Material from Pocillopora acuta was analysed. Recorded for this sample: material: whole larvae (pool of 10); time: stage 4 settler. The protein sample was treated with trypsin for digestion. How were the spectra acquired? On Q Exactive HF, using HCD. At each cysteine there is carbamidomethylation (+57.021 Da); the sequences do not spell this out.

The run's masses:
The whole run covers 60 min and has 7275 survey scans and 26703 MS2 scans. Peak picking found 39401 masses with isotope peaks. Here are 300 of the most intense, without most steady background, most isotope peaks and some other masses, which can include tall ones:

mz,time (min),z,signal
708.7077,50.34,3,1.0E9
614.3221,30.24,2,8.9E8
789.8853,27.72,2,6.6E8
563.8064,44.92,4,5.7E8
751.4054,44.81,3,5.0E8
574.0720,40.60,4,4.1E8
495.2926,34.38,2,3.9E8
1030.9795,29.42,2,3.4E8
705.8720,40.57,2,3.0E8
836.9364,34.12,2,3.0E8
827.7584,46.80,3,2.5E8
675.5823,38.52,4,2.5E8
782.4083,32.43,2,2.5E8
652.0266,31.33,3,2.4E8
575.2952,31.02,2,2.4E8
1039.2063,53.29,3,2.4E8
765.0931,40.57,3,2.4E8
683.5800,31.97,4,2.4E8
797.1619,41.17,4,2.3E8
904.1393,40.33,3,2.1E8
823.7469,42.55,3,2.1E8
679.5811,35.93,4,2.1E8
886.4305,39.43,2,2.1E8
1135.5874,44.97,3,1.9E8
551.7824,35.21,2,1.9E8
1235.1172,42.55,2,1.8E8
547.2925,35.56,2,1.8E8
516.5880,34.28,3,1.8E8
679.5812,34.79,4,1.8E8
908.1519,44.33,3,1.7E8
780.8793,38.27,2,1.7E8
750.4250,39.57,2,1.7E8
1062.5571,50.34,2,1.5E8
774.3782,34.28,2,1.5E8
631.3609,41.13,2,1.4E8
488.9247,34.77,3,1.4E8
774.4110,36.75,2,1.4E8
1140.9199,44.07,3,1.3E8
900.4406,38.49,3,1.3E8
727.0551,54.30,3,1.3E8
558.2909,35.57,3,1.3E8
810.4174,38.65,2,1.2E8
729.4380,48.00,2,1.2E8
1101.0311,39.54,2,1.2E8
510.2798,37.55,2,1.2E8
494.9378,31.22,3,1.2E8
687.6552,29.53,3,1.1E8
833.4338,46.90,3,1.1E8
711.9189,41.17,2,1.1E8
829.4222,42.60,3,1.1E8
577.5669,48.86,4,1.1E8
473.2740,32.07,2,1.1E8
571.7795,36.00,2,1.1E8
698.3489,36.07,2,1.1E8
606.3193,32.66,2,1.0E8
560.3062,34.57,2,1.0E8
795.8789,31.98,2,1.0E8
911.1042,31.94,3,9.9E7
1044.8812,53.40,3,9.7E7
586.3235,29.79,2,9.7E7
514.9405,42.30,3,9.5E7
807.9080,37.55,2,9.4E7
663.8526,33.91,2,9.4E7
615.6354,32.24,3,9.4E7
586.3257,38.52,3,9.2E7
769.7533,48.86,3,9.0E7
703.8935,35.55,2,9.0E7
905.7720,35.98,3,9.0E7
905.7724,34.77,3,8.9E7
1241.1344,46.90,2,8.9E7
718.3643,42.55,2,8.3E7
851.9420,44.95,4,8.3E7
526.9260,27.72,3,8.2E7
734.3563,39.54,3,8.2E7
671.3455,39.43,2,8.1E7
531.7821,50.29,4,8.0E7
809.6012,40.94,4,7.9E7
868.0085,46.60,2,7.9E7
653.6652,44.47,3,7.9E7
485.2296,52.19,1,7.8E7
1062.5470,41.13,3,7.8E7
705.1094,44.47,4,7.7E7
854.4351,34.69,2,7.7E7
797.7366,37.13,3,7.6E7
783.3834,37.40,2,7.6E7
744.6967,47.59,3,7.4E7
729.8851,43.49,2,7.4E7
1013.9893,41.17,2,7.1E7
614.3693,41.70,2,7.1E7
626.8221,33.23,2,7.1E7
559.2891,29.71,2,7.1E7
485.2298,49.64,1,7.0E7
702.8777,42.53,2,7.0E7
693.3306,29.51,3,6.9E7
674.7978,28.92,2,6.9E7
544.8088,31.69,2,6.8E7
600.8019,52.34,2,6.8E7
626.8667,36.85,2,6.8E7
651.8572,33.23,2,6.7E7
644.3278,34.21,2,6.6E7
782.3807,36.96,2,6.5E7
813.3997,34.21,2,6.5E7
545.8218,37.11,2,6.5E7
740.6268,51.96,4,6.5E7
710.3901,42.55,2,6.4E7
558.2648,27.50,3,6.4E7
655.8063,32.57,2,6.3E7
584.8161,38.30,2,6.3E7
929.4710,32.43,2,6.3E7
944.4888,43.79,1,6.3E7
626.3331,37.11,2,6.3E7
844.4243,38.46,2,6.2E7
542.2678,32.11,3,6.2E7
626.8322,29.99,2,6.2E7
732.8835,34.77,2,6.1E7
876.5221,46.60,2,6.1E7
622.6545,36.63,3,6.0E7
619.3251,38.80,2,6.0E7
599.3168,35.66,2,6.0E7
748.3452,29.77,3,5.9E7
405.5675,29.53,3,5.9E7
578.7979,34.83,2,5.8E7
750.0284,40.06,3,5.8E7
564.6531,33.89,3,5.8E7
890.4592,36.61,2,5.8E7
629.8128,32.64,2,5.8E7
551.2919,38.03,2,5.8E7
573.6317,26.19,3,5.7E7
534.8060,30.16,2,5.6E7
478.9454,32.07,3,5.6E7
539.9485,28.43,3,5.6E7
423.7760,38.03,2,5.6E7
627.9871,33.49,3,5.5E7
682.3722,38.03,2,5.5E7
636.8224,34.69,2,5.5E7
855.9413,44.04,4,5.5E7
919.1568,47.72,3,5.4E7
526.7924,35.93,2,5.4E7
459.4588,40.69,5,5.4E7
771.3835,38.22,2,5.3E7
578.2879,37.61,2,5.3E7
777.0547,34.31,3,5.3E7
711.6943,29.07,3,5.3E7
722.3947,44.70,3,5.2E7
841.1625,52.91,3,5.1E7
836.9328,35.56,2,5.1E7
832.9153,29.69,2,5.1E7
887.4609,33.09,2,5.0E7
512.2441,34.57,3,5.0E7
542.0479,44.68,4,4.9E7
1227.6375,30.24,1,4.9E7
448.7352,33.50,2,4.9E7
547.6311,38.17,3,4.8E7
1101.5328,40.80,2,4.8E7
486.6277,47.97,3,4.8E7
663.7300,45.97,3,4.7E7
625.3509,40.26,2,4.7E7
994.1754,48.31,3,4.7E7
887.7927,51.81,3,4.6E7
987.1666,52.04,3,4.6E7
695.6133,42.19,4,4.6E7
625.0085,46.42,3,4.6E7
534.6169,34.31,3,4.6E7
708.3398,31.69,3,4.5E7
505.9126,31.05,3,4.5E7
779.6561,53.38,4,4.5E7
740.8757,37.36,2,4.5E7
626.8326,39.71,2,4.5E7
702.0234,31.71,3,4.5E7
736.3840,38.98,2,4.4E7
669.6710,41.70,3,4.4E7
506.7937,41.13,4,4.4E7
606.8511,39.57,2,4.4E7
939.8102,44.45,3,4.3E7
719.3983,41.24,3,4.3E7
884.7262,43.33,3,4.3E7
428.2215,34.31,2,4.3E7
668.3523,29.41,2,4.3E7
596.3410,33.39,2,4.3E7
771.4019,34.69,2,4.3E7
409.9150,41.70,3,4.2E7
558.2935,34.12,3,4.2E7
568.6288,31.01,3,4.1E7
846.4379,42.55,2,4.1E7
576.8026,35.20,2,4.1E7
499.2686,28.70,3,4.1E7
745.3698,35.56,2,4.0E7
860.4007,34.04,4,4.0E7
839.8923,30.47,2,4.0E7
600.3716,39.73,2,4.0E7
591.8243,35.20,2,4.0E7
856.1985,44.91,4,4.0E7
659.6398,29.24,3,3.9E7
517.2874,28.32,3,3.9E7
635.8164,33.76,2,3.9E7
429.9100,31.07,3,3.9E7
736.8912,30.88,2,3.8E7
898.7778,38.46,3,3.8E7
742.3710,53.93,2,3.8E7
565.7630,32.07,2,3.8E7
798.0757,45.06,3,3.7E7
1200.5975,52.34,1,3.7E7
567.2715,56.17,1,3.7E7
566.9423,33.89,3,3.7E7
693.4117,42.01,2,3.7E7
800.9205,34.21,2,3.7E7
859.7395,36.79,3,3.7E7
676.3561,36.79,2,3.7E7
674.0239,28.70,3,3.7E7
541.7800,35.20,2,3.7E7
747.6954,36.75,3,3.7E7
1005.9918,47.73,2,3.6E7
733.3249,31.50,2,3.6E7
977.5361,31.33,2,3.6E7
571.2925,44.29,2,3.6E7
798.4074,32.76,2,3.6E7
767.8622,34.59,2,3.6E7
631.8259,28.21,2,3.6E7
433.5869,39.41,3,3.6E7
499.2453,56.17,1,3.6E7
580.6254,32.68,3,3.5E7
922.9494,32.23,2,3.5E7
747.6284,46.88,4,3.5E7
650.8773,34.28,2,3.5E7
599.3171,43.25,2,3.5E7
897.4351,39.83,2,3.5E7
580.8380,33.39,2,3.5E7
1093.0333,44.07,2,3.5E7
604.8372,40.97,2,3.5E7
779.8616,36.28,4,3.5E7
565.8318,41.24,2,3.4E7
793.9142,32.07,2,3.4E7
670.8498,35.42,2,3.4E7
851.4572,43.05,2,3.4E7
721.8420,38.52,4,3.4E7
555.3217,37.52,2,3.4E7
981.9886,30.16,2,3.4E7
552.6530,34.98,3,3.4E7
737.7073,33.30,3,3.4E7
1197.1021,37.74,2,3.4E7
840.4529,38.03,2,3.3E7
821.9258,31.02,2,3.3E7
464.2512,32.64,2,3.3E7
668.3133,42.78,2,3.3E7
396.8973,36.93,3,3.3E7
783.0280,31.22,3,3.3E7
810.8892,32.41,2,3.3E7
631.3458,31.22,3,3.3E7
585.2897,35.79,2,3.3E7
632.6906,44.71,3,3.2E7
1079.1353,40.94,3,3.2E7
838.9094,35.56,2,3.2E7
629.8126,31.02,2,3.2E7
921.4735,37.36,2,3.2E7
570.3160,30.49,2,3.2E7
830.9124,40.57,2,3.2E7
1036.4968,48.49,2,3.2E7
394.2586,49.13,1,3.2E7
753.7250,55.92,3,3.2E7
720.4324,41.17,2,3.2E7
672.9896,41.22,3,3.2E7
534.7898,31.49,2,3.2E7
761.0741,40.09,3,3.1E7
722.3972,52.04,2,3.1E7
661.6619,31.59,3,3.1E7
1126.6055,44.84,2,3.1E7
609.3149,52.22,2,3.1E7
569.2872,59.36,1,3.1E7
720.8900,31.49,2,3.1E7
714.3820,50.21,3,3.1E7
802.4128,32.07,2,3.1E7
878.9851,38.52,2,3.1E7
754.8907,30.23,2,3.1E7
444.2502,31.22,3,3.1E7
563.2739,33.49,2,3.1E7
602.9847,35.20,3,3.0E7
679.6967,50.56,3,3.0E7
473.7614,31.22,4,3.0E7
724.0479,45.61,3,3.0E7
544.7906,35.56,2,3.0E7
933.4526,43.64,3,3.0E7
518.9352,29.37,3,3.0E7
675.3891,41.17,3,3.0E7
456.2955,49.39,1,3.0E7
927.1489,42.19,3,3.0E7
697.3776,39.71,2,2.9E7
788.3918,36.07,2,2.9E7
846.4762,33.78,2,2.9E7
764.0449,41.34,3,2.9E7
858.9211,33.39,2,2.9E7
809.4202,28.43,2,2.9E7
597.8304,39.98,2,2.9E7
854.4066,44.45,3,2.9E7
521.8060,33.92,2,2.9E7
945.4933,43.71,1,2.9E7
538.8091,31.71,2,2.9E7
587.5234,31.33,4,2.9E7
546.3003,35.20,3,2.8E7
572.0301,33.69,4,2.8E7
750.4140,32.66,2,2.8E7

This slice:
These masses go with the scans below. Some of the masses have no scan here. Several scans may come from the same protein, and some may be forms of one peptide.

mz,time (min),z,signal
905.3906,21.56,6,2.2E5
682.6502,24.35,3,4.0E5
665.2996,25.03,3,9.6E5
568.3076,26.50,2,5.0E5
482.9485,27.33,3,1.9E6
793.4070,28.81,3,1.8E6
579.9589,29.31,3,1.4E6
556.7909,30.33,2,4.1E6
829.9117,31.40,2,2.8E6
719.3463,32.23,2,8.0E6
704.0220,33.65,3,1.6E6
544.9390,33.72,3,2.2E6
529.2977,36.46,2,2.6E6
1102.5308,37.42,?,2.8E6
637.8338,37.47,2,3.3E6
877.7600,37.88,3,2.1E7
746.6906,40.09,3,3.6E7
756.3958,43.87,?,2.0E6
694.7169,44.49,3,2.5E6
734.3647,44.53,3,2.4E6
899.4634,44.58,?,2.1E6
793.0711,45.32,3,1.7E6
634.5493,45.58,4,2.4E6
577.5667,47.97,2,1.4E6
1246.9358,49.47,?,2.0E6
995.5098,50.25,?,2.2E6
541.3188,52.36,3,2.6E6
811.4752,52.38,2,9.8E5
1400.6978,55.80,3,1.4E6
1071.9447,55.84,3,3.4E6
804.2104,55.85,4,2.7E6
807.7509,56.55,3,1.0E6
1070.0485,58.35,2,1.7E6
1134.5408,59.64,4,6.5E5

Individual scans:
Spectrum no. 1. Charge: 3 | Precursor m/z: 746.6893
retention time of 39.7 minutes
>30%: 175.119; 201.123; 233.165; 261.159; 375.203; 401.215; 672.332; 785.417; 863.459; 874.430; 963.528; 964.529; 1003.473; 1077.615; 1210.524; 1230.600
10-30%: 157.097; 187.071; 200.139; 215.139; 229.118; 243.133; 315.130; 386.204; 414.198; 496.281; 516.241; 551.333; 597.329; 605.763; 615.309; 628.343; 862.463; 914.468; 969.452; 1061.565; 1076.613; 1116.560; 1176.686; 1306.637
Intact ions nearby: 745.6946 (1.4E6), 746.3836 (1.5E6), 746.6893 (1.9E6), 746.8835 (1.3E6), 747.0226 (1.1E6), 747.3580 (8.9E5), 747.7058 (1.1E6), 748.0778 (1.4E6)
Interpretation: unknown

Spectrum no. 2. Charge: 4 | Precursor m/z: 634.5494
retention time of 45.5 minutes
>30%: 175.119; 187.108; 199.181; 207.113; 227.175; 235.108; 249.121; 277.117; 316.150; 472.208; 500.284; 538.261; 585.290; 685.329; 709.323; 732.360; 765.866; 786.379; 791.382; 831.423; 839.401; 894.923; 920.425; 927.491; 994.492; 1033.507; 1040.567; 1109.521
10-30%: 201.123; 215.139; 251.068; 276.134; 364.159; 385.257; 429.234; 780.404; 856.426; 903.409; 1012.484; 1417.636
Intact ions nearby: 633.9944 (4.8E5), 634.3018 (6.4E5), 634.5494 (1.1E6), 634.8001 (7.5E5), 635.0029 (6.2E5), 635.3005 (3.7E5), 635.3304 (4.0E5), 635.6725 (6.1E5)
Interpretation: FSFEAFQFLGNHDYVFIHCR as its M+1 isotope (99%)
From: ZP domain-containing protein (pdam_00020594, A0A3M6TQ99, Pocillopora damicornis)
Fragment matches:
175.119: y1
207.113: a2
235.108: b2
249.121: FE-CO internal
276.134: FQ internal
277.117: FE internal
472.208: y3
585.290: y4
709.323: y11++
732.360: y5
765.866: y12++
831.423: y6
839.401: y13++
894.923: y14-NH3++
994.492: y7
1012.484: y16++
1109.521: y8
1417.636: y11

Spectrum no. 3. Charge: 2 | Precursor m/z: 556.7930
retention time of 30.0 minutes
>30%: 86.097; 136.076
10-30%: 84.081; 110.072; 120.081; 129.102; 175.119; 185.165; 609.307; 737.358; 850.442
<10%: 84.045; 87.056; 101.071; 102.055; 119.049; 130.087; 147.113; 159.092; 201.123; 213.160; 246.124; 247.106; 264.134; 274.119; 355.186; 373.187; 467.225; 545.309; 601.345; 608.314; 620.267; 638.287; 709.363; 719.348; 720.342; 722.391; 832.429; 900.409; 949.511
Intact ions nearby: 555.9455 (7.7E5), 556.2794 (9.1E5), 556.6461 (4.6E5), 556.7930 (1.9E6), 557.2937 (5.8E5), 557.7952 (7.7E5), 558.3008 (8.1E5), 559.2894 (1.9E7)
Interpretation: QYVIPAM(ox)FK (99%)
From: Cytoplasmic aconitate hydratase (pdam_00003912, A0A3M6U617, Pocillopora damicornis)
Fragment matches:
84.045: immonium Q-NH3
84.081: immonium K-NH3
86.097: immonium L/I
101.071: a1
120.081: immonium F
129.102: y1-H2O
130.087: y1-NH3
136.076: immonium Y
147.113: y1
185.165: VI-CO internal
213.160: VI internal
264.134: a2
274.119: b2-H2O
373.187: b3-H2O
545.309: y5-CH4SO
601.345: b5
609.307: y5
722.391: y6

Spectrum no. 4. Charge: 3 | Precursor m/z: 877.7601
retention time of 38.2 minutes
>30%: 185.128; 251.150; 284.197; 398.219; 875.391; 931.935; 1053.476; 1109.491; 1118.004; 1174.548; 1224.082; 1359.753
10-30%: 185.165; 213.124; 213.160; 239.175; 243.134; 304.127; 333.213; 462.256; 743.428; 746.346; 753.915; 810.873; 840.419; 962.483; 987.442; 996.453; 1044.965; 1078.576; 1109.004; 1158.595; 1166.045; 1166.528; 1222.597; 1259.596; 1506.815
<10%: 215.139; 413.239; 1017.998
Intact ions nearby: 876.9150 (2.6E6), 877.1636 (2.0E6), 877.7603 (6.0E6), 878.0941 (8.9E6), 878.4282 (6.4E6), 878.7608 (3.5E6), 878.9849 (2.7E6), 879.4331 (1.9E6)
Interpretation: IAVLENELEETENRAEEAEESVK (99%)
From: Tropomyosin (pdam_00000811, A0A3M6TVE0, Pocillopora damicornis)
Fragment matches:
185.128: b2
185.165: VL-CO internal
213.160: VL internal
215.139: LE-CO internal
243.134: LE internal
284.197: b3
333.213: y3
413.239: AVLE internal
462.256: y4
746.346: y13++
810.873: y14++
875.391: y15++
931.935: y16++
987.442: y17-H2O++
996.453: y17++
1044.965: y18-NH3++
1053.476: y18++
1109.004: y19-H2O++
1109.491: y19-NH3++
1118.004: y19++
1174.548: y20++
1224.082: y21++
1259.596: y22++

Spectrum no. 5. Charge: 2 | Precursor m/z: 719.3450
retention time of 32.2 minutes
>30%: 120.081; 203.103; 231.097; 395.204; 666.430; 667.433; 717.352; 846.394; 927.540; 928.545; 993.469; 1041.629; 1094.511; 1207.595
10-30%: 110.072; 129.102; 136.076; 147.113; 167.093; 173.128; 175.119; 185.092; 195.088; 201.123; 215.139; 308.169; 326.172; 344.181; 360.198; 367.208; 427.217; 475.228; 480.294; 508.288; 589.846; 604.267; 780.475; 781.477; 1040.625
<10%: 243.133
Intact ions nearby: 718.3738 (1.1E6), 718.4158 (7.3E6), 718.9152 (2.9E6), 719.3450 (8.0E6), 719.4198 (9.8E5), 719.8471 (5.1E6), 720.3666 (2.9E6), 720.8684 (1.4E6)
Interpretation: TELTFELEDNAR (99%)
From: GOLD domain-containing protein (pdam_00014510, A0A3M6TZZ5, Pocillopora damicornis)
Fragment matches:
120.081: immonium F
175.119: y1
203.103: a2
215.139: LT internal
231.097: b2
243.133: EL internal
326.172: b3-H2O
344.181: b3
360.198: y3
427.217: b4-H2O
475.228: y4
604.267: y5
717.352: y6
846.394: y7
993.469: y8
1094.511: y9
1207.595: y10

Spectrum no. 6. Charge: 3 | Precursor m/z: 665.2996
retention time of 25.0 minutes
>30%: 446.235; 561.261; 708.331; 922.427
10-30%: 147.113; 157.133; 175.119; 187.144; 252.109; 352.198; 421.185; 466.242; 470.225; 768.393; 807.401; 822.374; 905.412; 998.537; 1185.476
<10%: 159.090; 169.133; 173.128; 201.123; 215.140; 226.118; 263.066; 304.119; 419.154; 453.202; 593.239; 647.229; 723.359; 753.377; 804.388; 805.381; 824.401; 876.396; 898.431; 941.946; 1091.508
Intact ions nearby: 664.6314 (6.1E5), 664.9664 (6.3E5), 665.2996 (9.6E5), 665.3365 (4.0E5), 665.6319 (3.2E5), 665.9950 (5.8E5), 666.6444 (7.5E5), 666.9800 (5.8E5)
Interpretation: TIHNPSGDTM(ox)DVFDAAER as its M+2 isotope (99%)
From: Cytoplasmic aconitate hydratase (pdam_00003912, A0A3M6U617, Pocillopora damicornis)
Fragment matches:
175.119: y1
187.144: a2
215.140: b2
252.109: HN internal
352.198: b3
446.235: y4
466.242: b4
561.261: y5
593.239: b11++
708.331: y6
807.401: y7
822.374: b8
905.412: b9-H2O
922.427: y8
1185.476: b11

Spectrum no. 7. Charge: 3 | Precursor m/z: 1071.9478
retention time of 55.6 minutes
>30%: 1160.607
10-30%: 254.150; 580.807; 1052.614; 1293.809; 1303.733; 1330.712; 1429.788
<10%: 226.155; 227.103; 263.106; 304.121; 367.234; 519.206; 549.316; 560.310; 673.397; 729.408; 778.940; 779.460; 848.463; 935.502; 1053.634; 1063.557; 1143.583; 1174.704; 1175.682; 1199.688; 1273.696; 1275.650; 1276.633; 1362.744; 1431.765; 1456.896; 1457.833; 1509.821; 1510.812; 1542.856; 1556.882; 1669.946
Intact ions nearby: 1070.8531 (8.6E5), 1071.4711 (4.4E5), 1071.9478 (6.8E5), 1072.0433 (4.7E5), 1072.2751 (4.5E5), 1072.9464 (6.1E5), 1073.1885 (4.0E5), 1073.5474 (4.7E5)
Interpretation: VFLEALKPYIEPGVIIVGLPGASGLEFQVR as its M+2 isotope (99%)
From: Opine dehydrogenase domain-containing protein (pdam_00004308, A0A3M6T8D0, Pocillopora damicornis)
Fragment matches:
226.155: KP internal
227.103: EP internal
254.150: PGV internal
367.234: PGVI internal
549.316: y4
560.310: b5
580.807: y11++
673.397: b6
729.408: b13++
778.940: b14++
848.463: y7
935.502: y8
1063.557: y10
1143.583: y11-NH3
1160.607: y11
1174.704: b10
1273.696: y12
1303.733: b11
1330.712: y13
1429.788: y14
1542.856: y15
1556.882: b14
1669.946: b15

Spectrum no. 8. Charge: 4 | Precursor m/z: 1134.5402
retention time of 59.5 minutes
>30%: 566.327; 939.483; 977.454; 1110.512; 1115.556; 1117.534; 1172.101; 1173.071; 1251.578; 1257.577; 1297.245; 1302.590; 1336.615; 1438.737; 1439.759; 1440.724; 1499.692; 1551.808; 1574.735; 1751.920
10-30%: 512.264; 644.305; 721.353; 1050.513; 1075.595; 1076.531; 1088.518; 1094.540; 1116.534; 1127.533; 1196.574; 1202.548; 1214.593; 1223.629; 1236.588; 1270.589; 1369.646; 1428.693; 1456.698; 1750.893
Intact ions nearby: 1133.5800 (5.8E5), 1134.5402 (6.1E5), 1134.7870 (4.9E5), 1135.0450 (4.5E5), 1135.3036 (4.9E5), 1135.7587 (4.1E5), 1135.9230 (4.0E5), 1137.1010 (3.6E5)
Interpretation: LTVVDTPGFGDAVDNTDCWKPIIEYIDNKFEEYLNAESR as its M+1 isotope (35%) / LTVVDTPGFGDAVDN(deam)TDCWKPIIEYIDNKFEEYLNAESR (20%)
From: Septin (pdam_00002427, A0A3M6USK3, Pocillopora damicornis), if the peptide is right
Fragment matches, taking the likeliest candidate:
1110.512: y9
1172.101: y19++
1257.577: y10
1302.590: y33+++
1369.646: b14-H2O
1499.692: y12

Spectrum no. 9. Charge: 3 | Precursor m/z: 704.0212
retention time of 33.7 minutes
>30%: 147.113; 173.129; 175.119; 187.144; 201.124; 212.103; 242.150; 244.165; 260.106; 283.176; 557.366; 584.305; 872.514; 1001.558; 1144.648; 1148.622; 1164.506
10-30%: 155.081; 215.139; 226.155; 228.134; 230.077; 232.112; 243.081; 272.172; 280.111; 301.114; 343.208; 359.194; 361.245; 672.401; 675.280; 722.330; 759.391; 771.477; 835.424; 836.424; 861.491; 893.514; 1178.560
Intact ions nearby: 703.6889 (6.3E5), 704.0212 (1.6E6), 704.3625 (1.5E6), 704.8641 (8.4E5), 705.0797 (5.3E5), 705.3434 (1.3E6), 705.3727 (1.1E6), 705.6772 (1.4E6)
Interpretation: GPGVQLTCDTNHMEIVLPK as its M+1 isotope (50%)
From: ZP domain-containing protein (pdam_00020594, A0A3M6TQ99, Pocillopora damicornis), if the peptide is right
Fragment matches:
147.113: y1
155.081: b2
212.103: b3
226.155: y2-H2O
244.165: y2

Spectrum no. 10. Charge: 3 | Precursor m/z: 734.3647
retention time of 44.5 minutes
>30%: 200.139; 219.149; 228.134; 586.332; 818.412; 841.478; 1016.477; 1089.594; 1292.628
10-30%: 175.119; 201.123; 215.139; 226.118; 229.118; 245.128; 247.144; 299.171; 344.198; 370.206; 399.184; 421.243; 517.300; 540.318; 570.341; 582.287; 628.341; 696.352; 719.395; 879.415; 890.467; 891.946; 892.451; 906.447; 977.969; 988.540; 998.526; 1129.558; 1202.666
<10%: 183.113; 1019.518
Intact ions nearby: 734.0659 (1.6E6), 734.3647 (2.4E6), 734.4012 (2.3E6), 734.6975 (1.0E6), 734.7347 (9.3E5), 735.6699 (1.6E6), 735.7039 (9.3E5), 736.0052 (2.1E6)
Interpretation: FVGDFPFVYLHCSVVVCR (90%)
From: ZP domain-containing protein (pdam_00020594, A0A3M6TQ99, Pocillopora damicornis)
Fragment matches:
175.119: y1
219.149: a2
247.144: b2
344.198: PFV internal
696.352: y11++
719.395: y6
818.412: y13++
879.415: y7
891.946: y14++
892.451: y14++ iso1
977.969: y16++
1016.477: y8
1129.558: y9
1292.628: y10
Apparently also in the isolation window: NIAAVAVETEITFPQVEQLK, charge 3, m/z 734.07; its peaks: b2 228.134, b3 299.171, b4 370.206, y4 517.300, b6 540.318, y7 841.478, y8 988.540, y9 1089.594

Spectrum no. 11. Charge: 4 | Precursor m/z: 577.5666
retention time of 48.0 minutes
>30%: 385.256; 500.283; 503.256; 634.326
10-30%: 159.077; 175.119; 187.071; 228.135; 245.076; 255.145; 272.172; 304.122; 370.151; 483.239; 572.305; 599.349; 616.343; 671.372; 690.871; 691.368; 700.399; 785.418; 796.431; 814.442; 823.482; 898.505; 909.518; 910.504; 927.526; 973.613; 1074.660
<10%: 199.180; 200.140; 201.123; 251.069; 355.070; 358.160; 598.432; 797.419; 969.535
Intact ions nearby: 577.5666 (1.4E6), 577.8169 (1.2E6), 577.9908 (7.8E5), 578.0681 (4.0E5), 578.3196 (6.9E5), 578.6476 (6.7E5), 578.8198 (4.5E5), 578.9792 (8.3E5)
Interpretation: GEVVQGFAILFLQAFSDVLPR as its M+1 isotope (35%) / GVPDAKGVVCLELANKEVPVGR (25%)
From: Uncharacterized protein (PMEA_00032114, A0AAU9XVY8, Pocillopora meandrina), if the peptide is right
Fragment matches, taking the likeliest candidate:
159.077: a2
175.119: y1
187.071: b2
255.145: y2-NH3
272.172: y2
385.256: y3
599.349: y5

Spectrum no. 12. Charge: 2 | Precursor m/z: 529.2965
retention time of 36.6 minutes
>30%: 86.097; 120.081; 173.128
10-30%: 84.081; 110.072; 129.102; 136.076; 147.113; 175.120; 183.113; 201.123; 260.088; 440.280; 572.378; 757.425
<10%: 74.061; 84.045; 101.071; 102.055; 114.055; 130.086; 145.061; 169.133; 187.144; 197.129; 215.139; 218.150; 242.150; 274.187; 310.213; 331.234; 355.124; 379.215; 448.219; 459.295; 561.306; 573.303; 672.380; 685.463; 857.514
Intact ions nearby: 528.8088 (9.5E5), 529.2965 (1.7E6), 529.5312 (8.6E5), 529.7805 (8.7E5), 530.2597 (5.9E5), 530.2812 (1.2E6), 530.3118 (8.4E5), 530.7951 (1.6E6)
Interpretation: (ac)-ASGDILQIAK (99%)
From: Galactokinase (PMEA_00001579, A0AAU9W780, Pocillopora meandrina)
Fragment matches:
84.045: immonium Q-NH3
84.081: immonium K-NH3
86.097: immonium L/I
101.071: immonium Q
114.055: b1
129.102: y1-H2O
130.086: y1-NH3
147.113: y1
201.123: y2-NH3
218.150: y2
260.088: SGD internal
331.234: y3
355.124: b4-H2O
459.295: y4
572.378: y5
685.463: y6
857.514: y8

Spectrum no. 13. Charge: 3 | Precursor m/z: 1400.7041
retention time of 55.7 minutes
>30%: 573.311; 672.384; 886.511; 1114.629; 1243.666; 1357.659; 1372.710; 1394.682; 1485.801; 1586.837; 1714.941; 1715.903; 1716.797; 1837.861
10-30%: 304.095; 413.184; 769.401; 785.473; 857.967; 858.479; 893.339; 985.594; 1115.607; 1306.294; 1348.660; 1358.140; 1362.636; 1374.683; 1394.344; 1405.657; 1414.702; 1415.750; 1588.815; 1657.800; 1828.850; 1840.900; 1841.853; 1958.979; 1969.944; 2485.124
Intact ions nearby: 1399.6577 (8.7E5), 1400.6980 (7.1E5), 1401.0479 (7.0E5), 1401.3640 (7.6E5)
Interpretation: IAVLENELEETENRAEEAEESVKTLEEEVTLVGNNLR as its M+1 isotope (85%) / IAVLENELEETEN(deam)RAEEAEESVKTLEEEVTLVGNNLR (5%)
From: Tropomyosin (pdam_00000811, A0A3M6TVE0, Pocillopora damicornis)
Fragment matches, taking the likeliest candidate:
573.311: y5
672.384: y6
769.401: b7
785.473: y7
857.967: y15++
886.511: y8
985.594: y9
1114.629: y10
1243.666: y11
1348.660: b24-H2O++
1357.659: b24++
1372.710: y12
1394.344: p-H2O+++
1394.682: p-NH3+++
1485.801: y13
1586.837: y14
1714.941: y15
1828.850: y32-NH3++
1840.900: b16
1969.944: b17
2485.124: b22

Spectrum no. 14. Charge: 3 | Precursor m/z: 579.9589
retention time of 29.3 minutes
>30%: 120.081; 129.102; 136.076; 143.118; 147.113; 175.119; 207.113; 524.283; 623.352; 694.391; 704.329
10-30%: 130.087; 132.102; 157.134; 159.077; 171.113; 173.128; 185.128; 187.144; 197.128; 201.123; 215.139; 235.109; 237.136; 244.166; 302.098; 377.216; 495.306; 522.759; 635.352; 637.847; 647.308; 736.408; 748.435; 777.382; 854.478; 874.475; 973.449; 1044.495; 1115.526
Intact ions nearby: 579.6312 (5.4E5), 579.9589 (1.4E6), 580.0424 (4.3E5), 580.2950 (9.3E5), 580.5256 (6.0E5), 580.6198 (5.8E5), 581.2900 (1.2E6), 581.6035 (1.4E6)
Interpretation: GLKLDEDSDAAVFTTR (90%)
From: CUB domain-containing protein (pdam_00015929, A0A3M6UWC2, Pocillopora damicornis)
Fragment matches:
120.081: immonium F
143.118: a2
171.113: b2
175.119: y1
377.216: y3
524.283: y4
623.352: y5
694.391: y6
973.449: b9
1044.495: b10
1115.526: b11

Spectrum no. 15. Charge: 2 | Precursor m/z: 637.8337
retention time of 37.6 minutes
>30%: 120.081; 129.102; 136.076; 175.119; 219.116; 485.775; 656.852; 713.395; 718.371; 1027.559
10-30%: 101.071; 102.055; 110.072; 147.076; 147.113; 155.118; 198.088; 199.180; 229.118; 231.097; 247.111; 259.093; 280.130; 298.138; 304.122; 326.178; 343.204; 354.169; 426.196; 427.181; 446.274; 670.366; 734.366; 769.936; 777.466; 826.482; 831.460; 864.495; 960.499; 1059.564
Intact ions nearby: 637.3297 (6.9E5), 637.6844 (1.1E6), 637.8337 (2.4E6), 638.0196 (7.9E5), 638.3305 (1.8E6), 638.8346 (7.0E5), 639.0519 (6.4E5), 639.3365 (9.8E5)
Interpretation: QSVEIPFMPAR (99%)
From: Cytoplasmic aconitate hydratase (pdam_00003912, A0A3M6U617, Pocillopora damicornis)
Fragment matches:
101.071: a1
102.055: immonium E
120.081: immonium F
175.119: y1
198.088: b2-H2O
298.138: b3-NH3
326.178: y3-NH3
343.204: y3
426.196: b4-H2O
427.181: b4-NH3
718.371: y6
831.460: y7
960.499: y8
1059.564: y9

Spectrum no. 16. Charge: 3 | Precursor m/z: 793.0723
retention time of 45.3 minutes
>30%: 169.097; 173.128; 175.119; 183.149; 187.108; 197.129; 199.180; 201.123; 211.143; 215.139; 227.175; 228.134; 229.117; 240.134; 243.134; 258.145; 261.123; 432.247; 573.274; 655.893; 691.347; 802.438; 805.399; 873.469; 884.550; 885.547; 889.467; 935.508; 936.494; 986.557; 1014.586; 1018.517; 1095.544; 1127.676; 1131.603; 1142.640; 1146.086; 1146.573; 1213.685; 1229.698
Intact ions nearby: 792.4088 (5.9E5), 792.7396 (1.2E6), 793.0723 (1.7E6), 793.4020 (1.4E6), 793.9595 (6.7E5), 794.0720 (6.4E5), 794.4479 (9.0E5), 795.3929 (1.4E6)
Interpretation: no confident match

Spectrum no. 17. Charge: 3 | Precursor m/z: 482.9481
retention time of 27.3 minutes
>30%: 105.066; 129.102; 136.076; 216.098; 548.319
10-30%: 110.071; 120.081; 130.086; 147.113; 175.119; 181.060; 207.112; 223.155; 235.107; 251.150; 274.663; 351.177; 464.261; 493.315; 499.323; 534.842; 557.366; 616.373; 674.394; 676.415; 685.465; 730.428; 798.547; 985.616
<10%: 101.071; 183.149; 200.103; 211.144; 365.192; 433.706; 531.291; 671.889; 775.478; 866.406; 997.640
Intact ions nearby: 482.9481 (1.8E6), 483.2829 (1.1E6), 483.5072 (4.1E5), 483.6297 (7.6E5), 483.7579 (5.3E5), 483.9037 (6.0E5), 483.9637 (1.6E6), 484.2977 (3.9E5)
Interpretation: SQYAAQIKPLSLK (99%)
From: Cytoplasmic aconitate hydratase (pdam_00003912, A0A3M6U617, Pocillopora damicornis)
Fragment matches:
101.071: immonium Q
129.102: y1-H2O
130.086: y1-NH3
136.076: immonium Y
147.113: y1
216.098: b2
499.323: y9++
534.842: y10++
557.366: y5
616.373: y11++
671.889: y12-NH3++
685.465: y6
798.547: y7
997.640: y9
Apparently also in the isolation window: VNHLPLVKPYLR, charge 3, m/z 483.63; its peaks: y1 175.119, b3 351.177, b4 464.261, y4 548.319, b6 674.394, y5 676.415, y6 775.478, y8 985.616

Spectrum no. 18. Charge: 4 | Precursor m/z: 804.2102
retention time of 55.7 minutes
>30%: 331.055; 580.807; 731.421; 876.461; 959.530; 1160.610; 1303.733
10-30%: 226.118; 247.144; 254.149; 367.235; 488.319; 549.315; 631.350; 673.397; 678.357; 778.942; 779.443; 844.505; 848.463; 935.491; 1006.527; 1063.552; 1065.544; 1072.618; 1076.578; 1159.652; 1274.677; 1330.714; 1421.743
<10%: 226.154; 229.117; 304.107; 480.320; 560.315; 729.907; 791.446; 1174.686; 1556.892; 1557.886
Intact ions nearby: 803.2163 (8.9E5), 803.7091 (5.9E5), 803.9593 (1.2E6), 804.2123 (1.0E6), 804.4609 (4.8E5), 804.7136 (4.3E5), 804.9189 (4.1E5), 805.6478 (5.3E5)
Interpretation: VFLEALKPYIEPGVIIVGLPGASGLEFQVR as its M+2 isotope (99%)
From: Opine dehydrogenase domain-containing protein (pdam_00004308, A0A3M6T8D0, Pocillopora damicornis)
Fragment matches:
226.118: PGA internal
226.154: KP internal
247.144: b2
254.149: PGV internal
367.235: PGVI internal
480.320: PGVII internal
549.315: y4
560.315: b5
580.807: y11++
673.397: b6
678.357: y5
778.942: b14++
779.443: b14++ iso1
791.446: y6
848.463: y7
935.491: y8
1006.527: y9
1063.552: y10
1160.610: y11
1174.686: b10
1303.733: b11
1330.714: y13

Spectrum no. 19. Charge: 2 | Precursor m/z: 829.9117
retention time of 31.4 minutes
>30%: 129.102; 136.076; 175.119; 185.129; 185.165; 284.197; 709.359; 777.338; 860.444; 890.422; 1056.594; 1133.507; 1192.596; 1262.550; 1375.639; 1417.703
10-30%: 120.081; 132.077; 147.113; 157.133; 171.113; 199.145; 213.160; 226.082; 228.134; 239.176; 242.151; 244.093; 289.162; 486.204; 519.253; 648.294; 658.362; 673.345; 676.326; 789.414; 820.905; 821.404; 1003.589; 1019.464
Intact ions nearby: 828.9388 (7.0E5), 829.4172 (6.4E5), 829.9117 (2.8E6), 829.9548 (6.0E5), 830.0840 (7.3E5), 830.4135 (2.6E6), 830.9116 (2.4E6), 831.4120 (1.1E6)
Interpretation: IAVLENELEETENR (99%)
From: Tropomyosin (pdam_00000811, A0A3M6TVE0, Pocillopora damicornis)
Fragment matches:
157.133: a2
171.113: AV internal
175.119: y1
185.129: b2
185.165: VL-CO internal
213.160: VL internal
226.082: EN-H2O internal
244.093: EN internal
284.197: b3
289.162: y2
519.253: y4
648.294: y5
777.338: y6
820.905: p-H2O++
821.404: p-NH3++
890.422: y7
1019.464: y8
1133.507: y9
1262.550: y10
1375.639: y11

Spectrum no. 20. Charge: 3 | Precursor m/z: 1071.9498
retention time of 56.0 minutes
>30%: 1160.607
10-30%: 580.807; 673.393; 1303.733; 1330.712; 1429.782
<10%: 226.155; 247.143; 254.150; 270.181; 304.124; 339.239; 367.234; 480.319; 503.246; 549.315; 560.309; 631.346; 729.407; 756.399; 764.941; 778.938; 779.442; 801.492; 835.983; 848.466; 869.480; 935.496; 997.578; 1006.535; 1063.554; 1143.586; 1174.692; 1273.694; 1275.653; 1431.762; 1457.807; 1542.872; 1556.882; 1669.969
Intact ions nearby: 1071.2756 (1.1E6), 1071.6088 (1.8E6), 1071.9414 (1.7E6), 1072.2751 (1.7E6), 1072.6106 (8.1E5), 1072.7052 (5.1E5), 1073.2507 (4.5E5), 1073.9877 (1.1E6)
Interpretation: VFLEALKPYIEPGVIIVGLPGASGLEFQVR as its M+2 isotope (99%)
From: Opine dehydrogenase domain-containing protein (pdam_00004308, A0A3M6T8D0, Pocillopora damicornis)
Fragment matches:
226.155: KP internal
247.143: b2
254.150: PGV internal
270.181: GVI internal
339.239: LKP internal
367.234: PGVI internal
480.319: PGVII internal
549.315: y4
560.309: b5
580.807: y11++
673.393: b6
729.407: b13++
778.938: b14++
779.442: b14++ iso1
801.492: b7
848.466: y7
935.496: y8
1006.535: y9
1063.554: y10
1143.586: y11-NH3
1160.607: y11
1174.692: b10
1273.694: y12
1303.733: b11
1330.712: y13
1429.782: y14
1457.807: b13
1542.872: y15
1556.882: b14
1669.969: b15

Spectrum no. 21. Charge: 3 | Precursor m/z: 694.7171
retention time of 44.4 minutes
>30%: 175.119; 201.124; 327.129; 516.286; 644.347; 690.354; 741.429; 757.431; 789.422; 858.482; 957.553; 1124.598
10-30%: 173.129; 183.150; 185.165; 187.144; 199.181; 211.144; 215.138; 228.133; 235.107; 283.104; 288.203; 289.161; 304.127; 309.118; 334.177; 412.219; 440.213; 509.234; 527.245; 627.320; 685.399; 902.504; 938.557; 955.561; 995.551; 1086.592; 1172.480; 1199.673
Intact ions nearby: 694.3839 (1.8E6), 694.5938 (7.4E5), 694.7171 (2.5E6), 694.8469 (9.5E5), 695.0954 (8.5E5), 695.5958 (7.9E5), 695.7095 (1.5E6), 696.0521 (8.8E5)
Interpretation: LVPMTNPDLVVLVTNSNVR as its M+1 isotope (50%) / LVPMTN(deam)PDLVVLVTNSNVR (10%)
From: Galactokinase (PMEA_00001579, A0AAU9W780, Pocillopora meandrina), if the peptide is right
Fragment matches, taking the likeliest candidate:
175.119: y1
185.165: a2
690.354: y6
789.422: y7
902.504: y8

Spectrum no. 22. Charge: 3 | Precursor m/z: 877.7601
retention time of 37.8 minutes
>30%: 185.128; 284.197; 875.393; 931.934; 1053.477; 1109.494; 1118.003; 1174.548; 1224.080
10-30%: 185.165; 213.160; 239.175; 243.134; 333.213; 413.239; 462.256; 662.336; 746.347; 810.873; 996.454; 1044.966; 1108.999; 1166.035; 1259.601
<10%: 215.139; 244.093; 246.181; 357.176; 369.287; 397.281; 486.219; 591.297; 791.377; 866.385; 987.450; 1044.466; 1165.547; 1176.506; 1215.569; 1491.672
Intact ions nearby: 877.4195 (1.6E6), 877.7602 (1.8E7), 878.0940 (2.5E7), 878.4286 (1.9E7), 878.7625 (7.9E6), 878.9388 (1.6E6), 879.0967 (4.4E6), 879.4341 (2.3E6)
Same precursor as scan 4 and at about the same time. The peaks in common include scan 4's y15++, y16++, y17++, y18++, y19++, y20++, y21++ and y22++.
Interpretation: IAVLENELEETENRAEEAEESVK (99%)
From: Tropomyosin (pdam_00000811, A0A3M6TVE0, Pocillopora damicornis)
Fragment matches:
185.128: b2
185.165: VL-CO internal
213.160: VL internal
215.139: LE-CO internal
243.134: LE internal
244.093: EN internal
246.181: y2
284.197: b3
333.213: y3
357.176: LEN internal
369.287: a4
397.281: b4
413.239: AVLE internal
462.256: y4
486.219: LENE internal
591.297: y5
662.336: y6
746.347: y13++
791.377: y7
810.873: y14++
866.385: y15-H2O++
875.393: y15++
931.934: y16++
987.450: y17-H2O++
996.454: y17++
1044.466: y18-H2O++
1044.966: y18-NH3++
1053.477: y18++
1108.999: y19-H2O++
1109.494: y19-NH3++
1118.003: y19++
1165.547: y20-H2O++
1166.035: y20-NH3++
1174.548: y20++
1215.569: y21-NH3++
1224.080: y21++
1259.601: y22++

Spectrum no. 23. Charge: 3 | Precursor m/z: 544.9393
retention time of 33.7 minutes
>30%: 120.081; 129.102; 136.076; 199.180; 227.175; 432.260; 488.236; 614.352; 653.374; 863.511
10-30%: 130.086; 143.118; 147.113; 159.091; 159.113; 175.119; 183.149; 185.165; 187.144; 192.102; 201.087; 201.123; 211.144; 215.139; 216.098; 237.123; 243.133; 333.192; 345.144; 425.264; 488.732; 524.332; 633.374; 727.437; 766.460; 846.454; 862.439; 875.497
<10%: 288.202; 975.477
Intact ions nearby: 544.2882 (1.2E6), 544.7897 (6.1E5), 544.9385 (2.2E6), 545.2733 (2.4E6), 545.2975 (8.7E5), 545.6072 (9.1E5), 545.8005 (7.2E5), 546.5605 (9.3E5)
Interpretation: YTQDDFPIEVHLR (99%)
From: ZP domain-containing protein (pdam_00020594, A0A3M6TQ99, Pocillopora damicornis)
Fragment matches:
120.081: immonium F
136.076: immonium Y
175.119: y1
183.149: PI-CO internal
211.144: PI internal
215.139: IE-CO internal
237.123: a2
243.133: IE internal
288.202: y2
345.144: TQD internal
425.264: y3
432.260: y7++
524.332: y4
653.374: y5
766.460: y6
863.511: y7

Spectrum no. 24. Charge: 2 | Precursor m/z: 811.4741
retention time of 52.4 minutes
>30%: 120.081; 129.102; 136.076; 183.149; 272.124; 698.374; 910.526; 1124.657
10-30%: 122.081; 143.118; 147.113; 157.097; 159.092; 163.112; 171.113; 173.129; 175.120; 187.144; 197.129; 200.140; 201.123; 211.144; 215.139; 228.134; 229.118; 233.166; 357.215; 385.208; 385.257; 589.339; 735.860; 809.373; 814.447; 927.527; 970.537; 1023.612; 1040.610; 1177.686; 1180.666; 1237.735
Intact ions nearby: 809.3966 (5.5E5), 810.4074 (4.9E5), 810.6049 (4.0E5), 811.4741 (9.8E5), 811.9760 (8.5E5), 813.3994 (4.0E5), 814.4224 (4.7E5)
Interpretation: GVDIITLVLPAFAHR (99%)
From: Opine dehydrogenase domain-containing protein (pdam_00004308, A0A3M6T8D0, Pocillopora damicornis)
Fragment matches:
120.081: immonium F
129.102: a2
157.097: b2
175.120: y1
183.149: LP-CO internal
187.144: IT-CO internal
197.129: IT-H2O internal
201.123: DI-CO internal
211.144: LP internal
215.139: IT internal
229.118: DI internal
272.124: b3
357.215: a4
385.208: b4
698.374: y6
910.526: y8
1023.612: y9
1124.657: y10
1237.735: y11

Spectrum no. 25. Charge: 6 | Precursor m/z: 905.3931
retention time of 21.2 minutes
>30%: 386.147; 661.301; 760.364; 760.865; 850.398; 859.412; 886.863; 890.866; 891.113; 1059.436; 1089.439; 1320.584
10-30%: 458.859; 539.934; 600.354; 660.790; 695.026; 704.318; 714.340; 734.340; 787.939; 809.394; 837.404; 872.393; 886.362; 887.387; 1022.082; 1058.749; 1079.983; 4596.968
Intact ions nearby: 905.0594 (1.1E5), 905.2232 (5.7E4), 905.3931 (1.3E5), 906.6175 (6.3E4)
Interpretation: no confident match

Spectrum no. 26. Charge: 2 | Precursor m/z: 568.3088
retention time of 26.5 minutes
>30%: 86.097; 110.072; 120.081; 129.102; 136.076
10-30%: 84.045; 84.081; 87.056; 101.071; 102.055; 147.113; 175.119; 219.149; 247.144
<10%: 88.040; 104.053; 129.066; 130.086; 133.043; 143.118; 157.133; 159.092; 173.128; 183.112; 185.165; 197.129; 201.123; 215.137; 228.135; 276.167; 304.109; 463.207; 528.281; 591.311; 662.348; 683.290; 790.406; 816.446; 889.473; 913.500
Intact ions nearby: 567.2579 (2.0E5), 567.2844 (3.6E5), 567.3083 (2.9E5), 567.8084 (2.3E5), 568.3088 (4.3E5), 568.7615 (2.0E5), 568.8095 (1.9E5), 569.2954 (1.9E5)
Interpretation: VFVQASLDTR (99%)
From: ZP domain-containing protein (pdam_00020594, A0A3M6TQ99, Pocillopora damicornis)
Fragment matches:
84.045: immonium Q-NH3
86.097: immonium L/I
88.040: immonium D
101.071: immonium Q
120.081: immonium F
175.119: y1
219.149: a2
247.144: b2
276.167: y2
528.281: b5-NH3
591.311: y5
662.348: y6
790.406: y7
889.473: y8

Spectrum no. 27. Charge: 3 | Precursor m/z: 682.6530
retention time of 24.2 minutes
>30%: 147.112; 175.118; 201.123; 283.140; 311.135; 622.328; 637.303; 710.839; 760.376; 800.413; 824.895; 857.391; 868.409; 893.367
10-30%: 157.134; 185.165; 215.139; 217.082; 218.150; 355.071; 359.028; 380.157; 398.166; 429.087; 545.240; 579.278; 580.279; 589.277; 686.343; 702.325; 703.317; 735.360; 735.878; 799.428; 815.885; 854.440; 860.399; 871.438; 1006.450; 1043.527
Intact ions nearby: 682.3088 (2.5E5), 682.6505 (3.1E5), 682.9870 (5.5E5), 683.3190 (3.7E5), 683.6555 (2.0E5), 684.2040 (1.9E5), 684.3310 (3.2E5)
Interpretation: (pyro)-QAGASEVFNHREDGYVQR (90%)
From: Enoyl reductase (ER) domain-containing protein (pdam_00007654, A0A3M6TZK8, Pocillopora damicornis)
Fragment matches:
175.118: y1
217.082: SE internal
283.140: a4
311.135: b4
380.157: b5-H2O
398.166: b5
580.279: y9++
622.328: y5
637.303: y10++
702.325: y11-NH3++
710.839: y11++
760.376: y12++
815.885: y13-H2O++
824.895: y13++
868.409: y14++

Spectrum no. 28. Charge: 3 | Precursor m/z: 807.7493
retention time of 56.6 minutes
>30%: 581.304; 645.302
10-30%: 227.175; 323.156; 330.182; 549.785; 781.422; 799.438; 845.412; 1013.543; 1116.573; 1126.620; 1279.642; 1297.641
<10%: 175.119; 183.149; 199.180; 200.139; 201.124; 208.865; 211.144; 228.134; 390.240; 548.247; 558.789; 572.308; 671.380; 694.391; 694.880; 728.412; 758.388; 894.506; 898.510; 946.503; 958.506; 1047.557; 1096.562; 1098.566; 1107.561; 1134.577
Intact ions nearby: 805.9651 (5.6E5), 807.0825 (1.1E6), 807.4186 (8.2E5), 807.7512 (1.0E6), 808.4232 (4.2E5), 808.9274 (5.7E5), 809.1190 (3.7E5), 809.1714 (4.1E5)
Interpretation: no reliable match

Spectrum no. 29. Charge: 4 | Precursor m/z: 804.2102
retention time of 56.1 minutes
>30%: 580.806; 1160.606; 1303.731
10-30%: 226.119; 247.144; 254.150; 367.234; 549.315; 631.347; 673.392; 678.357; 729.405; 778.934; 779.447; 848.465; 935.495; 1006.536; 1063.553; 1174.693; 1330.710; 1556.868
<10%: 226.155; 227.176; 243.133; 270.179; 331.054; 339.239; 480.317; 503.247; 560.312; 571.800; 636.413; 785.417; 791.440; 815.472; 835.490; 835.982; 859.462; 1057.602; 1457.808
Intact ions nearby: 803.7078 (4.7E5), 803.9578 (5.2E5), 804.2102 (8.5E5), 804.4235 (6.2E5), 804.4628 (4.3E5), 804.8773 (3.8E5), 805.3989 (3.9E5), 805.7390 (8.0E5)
Interpretation: VFLEALKPYIEPGVIIVGLPGASGLEFQVR as its M+2 isotope (99%)
From: Opine dehydrogenase domain-containing protein (pdam_00004308, A0A3M6T8D0, Pocillopora damicornis)
Fragment matches:
226.119: PGA internal
226.155: KP internal
227.176: II internal
243.133: LE internal
247.144: b2
254.150: PGV internal
270.179: GVI internal
339.239: LKP internal
367.234: PGVI internal
480.317: PGVII internal
503.247: PYIE internal
549.315: y4
560.312: b5
571.800: y11-H2O++
580.806: y11++
673.392: b6
678.357: y5
729.405: b13++
778.934: b14++
791.440: y6
835.490: b15++
848.465: y7
935.495: y8
1006.536: y9
1063.553: y10
1160.606: y11
1174.693: b10
1303.731: b11
1330.710: y13
1457.808: b13
1556.868: b14

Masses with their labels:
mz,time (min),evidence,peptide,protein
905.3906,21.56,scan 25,unlabelled,-
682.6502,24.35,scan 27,(pyro)-QAGASEVFNHREDGYVQR,Enoyl reductase (ER) domain-containing protein (A0A3M6TZK8)
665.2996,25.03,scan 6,TIHNPSGDTM(ox)DVFDAAER as its M+2 isotope,Cytoplasmic aconitate hydratase (A0A3M6U617)
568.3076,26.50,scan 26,VFVQASLDTR,ZP domain-containing protein (A0A3M6TQ99)
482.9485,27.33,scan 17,SQYAAQIKPLSLK,Cytoplasmic aconitate hydratase (A0A3M6U617)
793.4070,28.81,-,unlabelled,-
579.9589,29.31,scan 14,GLKLDEDSDAAVFTTR,CUB domain-containing protein (A0A3M6UWC2)
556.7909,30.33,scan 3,QYVIPAM(ox)FK,Cytoplasmic aconitate hydratase (A0A3M6U617)
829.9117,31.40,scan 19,IAVLENELEETENR,Tropomyosin (A0A3M6TVE0)
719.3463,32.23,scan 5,TELTFELEDNAR,GOLD domain-containing protein (A0A3M6TZZ5)
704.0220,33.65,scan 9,GPGVQLTCDTNHMEIVLPK as its M+1 isotope (only a guess),"ZP domain-containing protein (A0A3M6TQ99), if the peptide is right"
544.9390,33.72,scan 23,YTQDDFPIEVHLR,ZP domain-containing protein (A0A3M6TQ99)
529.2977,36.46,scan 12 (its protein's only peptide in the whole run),(ac)-ASGDILQIAK,Galactokinase (A0AAU9W780) (rests on one peptide)
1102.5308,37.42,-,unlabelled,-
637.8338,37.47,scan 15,QSVEIPFMPAR,Cytoplasmic aconitate hydratase (A0A3M6U617)
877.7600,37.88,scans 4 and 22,IAVLENELEETENRAEEAEESVK,Tropomyosin (A0A3M6TVE0)
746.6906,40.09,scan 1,unlabelled,-
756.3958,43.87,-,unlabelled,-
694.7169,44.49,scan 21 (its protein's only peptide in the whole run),LVPMTNPDLVVLVTNSNVR as its M+1 isotope (only a guess),"Galactokinase (A0AAU9W780), if the peptide is right (rests on one peptide)"
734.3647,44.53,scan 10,FVGDFPFVYLHCSVVVCR,ZP domain-containing protein (A0A3M6TQ99)
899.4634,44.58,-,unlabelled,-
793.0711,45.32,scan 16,unlabelled,-
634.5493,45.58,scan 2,FSFEAFQFLGNHDYVFIHCR as its M+1 isotope,ZP domain-containing protein (A0A3M6TQ99)
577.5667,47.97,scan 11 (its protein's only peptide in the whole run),GEVVQGFAILFLQAFSDVLPR as its M+1 isotope (only a guess),"Uncharacterized protein (A0AAU9XVY8), if the peptide is right (rests on one peptide)"
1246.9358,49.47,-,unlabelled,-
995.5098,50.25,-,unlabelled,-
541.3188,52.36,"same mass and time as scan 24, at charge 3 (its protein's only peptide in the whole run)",GVDIITLVLPAFAHR,Opine dehydrogenase domain-containing protein (A0A3M6T8D0) (rests on one peptide)
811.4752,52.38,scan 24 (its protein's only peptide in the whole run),GVDIITLVLPAFAHR,Opine dehydrogenase domain-containing protein (A0A3M6T8D0) (rests on one peptide)
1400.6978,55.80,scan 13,IAVLENELEETENRAEEAEESVKTLEEEVTLVGNNLR as its M+1 isotope,Tropomyosin (A0A3M6TVE0)
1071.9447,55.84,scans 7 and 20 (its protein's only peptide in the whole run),VFLEALKPYIEPGVIIVGLPGASGLEFQVR as its M+2 isotope,Opine dehydrogenase domain-containing protein (A0A3M6T8D0) (rests on one peptide)
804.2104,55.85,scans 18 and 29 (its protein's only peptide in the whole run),VFLEALKPYIEPGVIIVGLPGASGLEFQVR as its M+2 isotope,Opine dehydrogenase domain-containing protein (A0A3M6T8D0) (rests on one peptide)
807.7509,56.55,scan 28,unlabelled,-
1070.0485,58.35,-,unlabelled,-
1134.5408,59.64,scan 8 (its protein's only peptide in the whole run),LTVVDTPGFGDAVDNTDCWKPIIEYIDNKFEEYLNAESR as its M+1 isotope (only a guess),"Septin (A0A3M6USK3), if the peptide is right (rests on one peptide)"

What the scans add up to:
- Scans 2, 10, 23 and 26: 4 peptides of ZP domain-containing protein (pdam_00020594, A0A3M6TQ99, Pocillopora damicornis). These scans cover residues 362-379, 834-846, 849-858 and 911-930 of its 1156 residues. Scan 9 may belong here too.
- Scans 3, 6, 15 and 17: 4 peptides of Cytoplasmic aconitate hydratase (pdam_00003912, A0A3M6U617, Pocillopora damicornis). These scans cover residues 27-39, 96-106, 591-599 and 730-747 of its 849 residues.
- Scans 4, 13, 19 and 22: 3 peptides of Tropomyosin (pdam_00000811, A0A3M6TVE0, Pocillopora damicornis). These scans cover residues 127-163 of its 242 residues.
- Scans 7, 18, 20, 24 and 29: 2 peptides of Opine dehydrogenase domain-containing protein (pdam_00004308, A0A3M6T8D0, Pocillopora damicornis). These scans cover residues 90-134 of its 409 residues.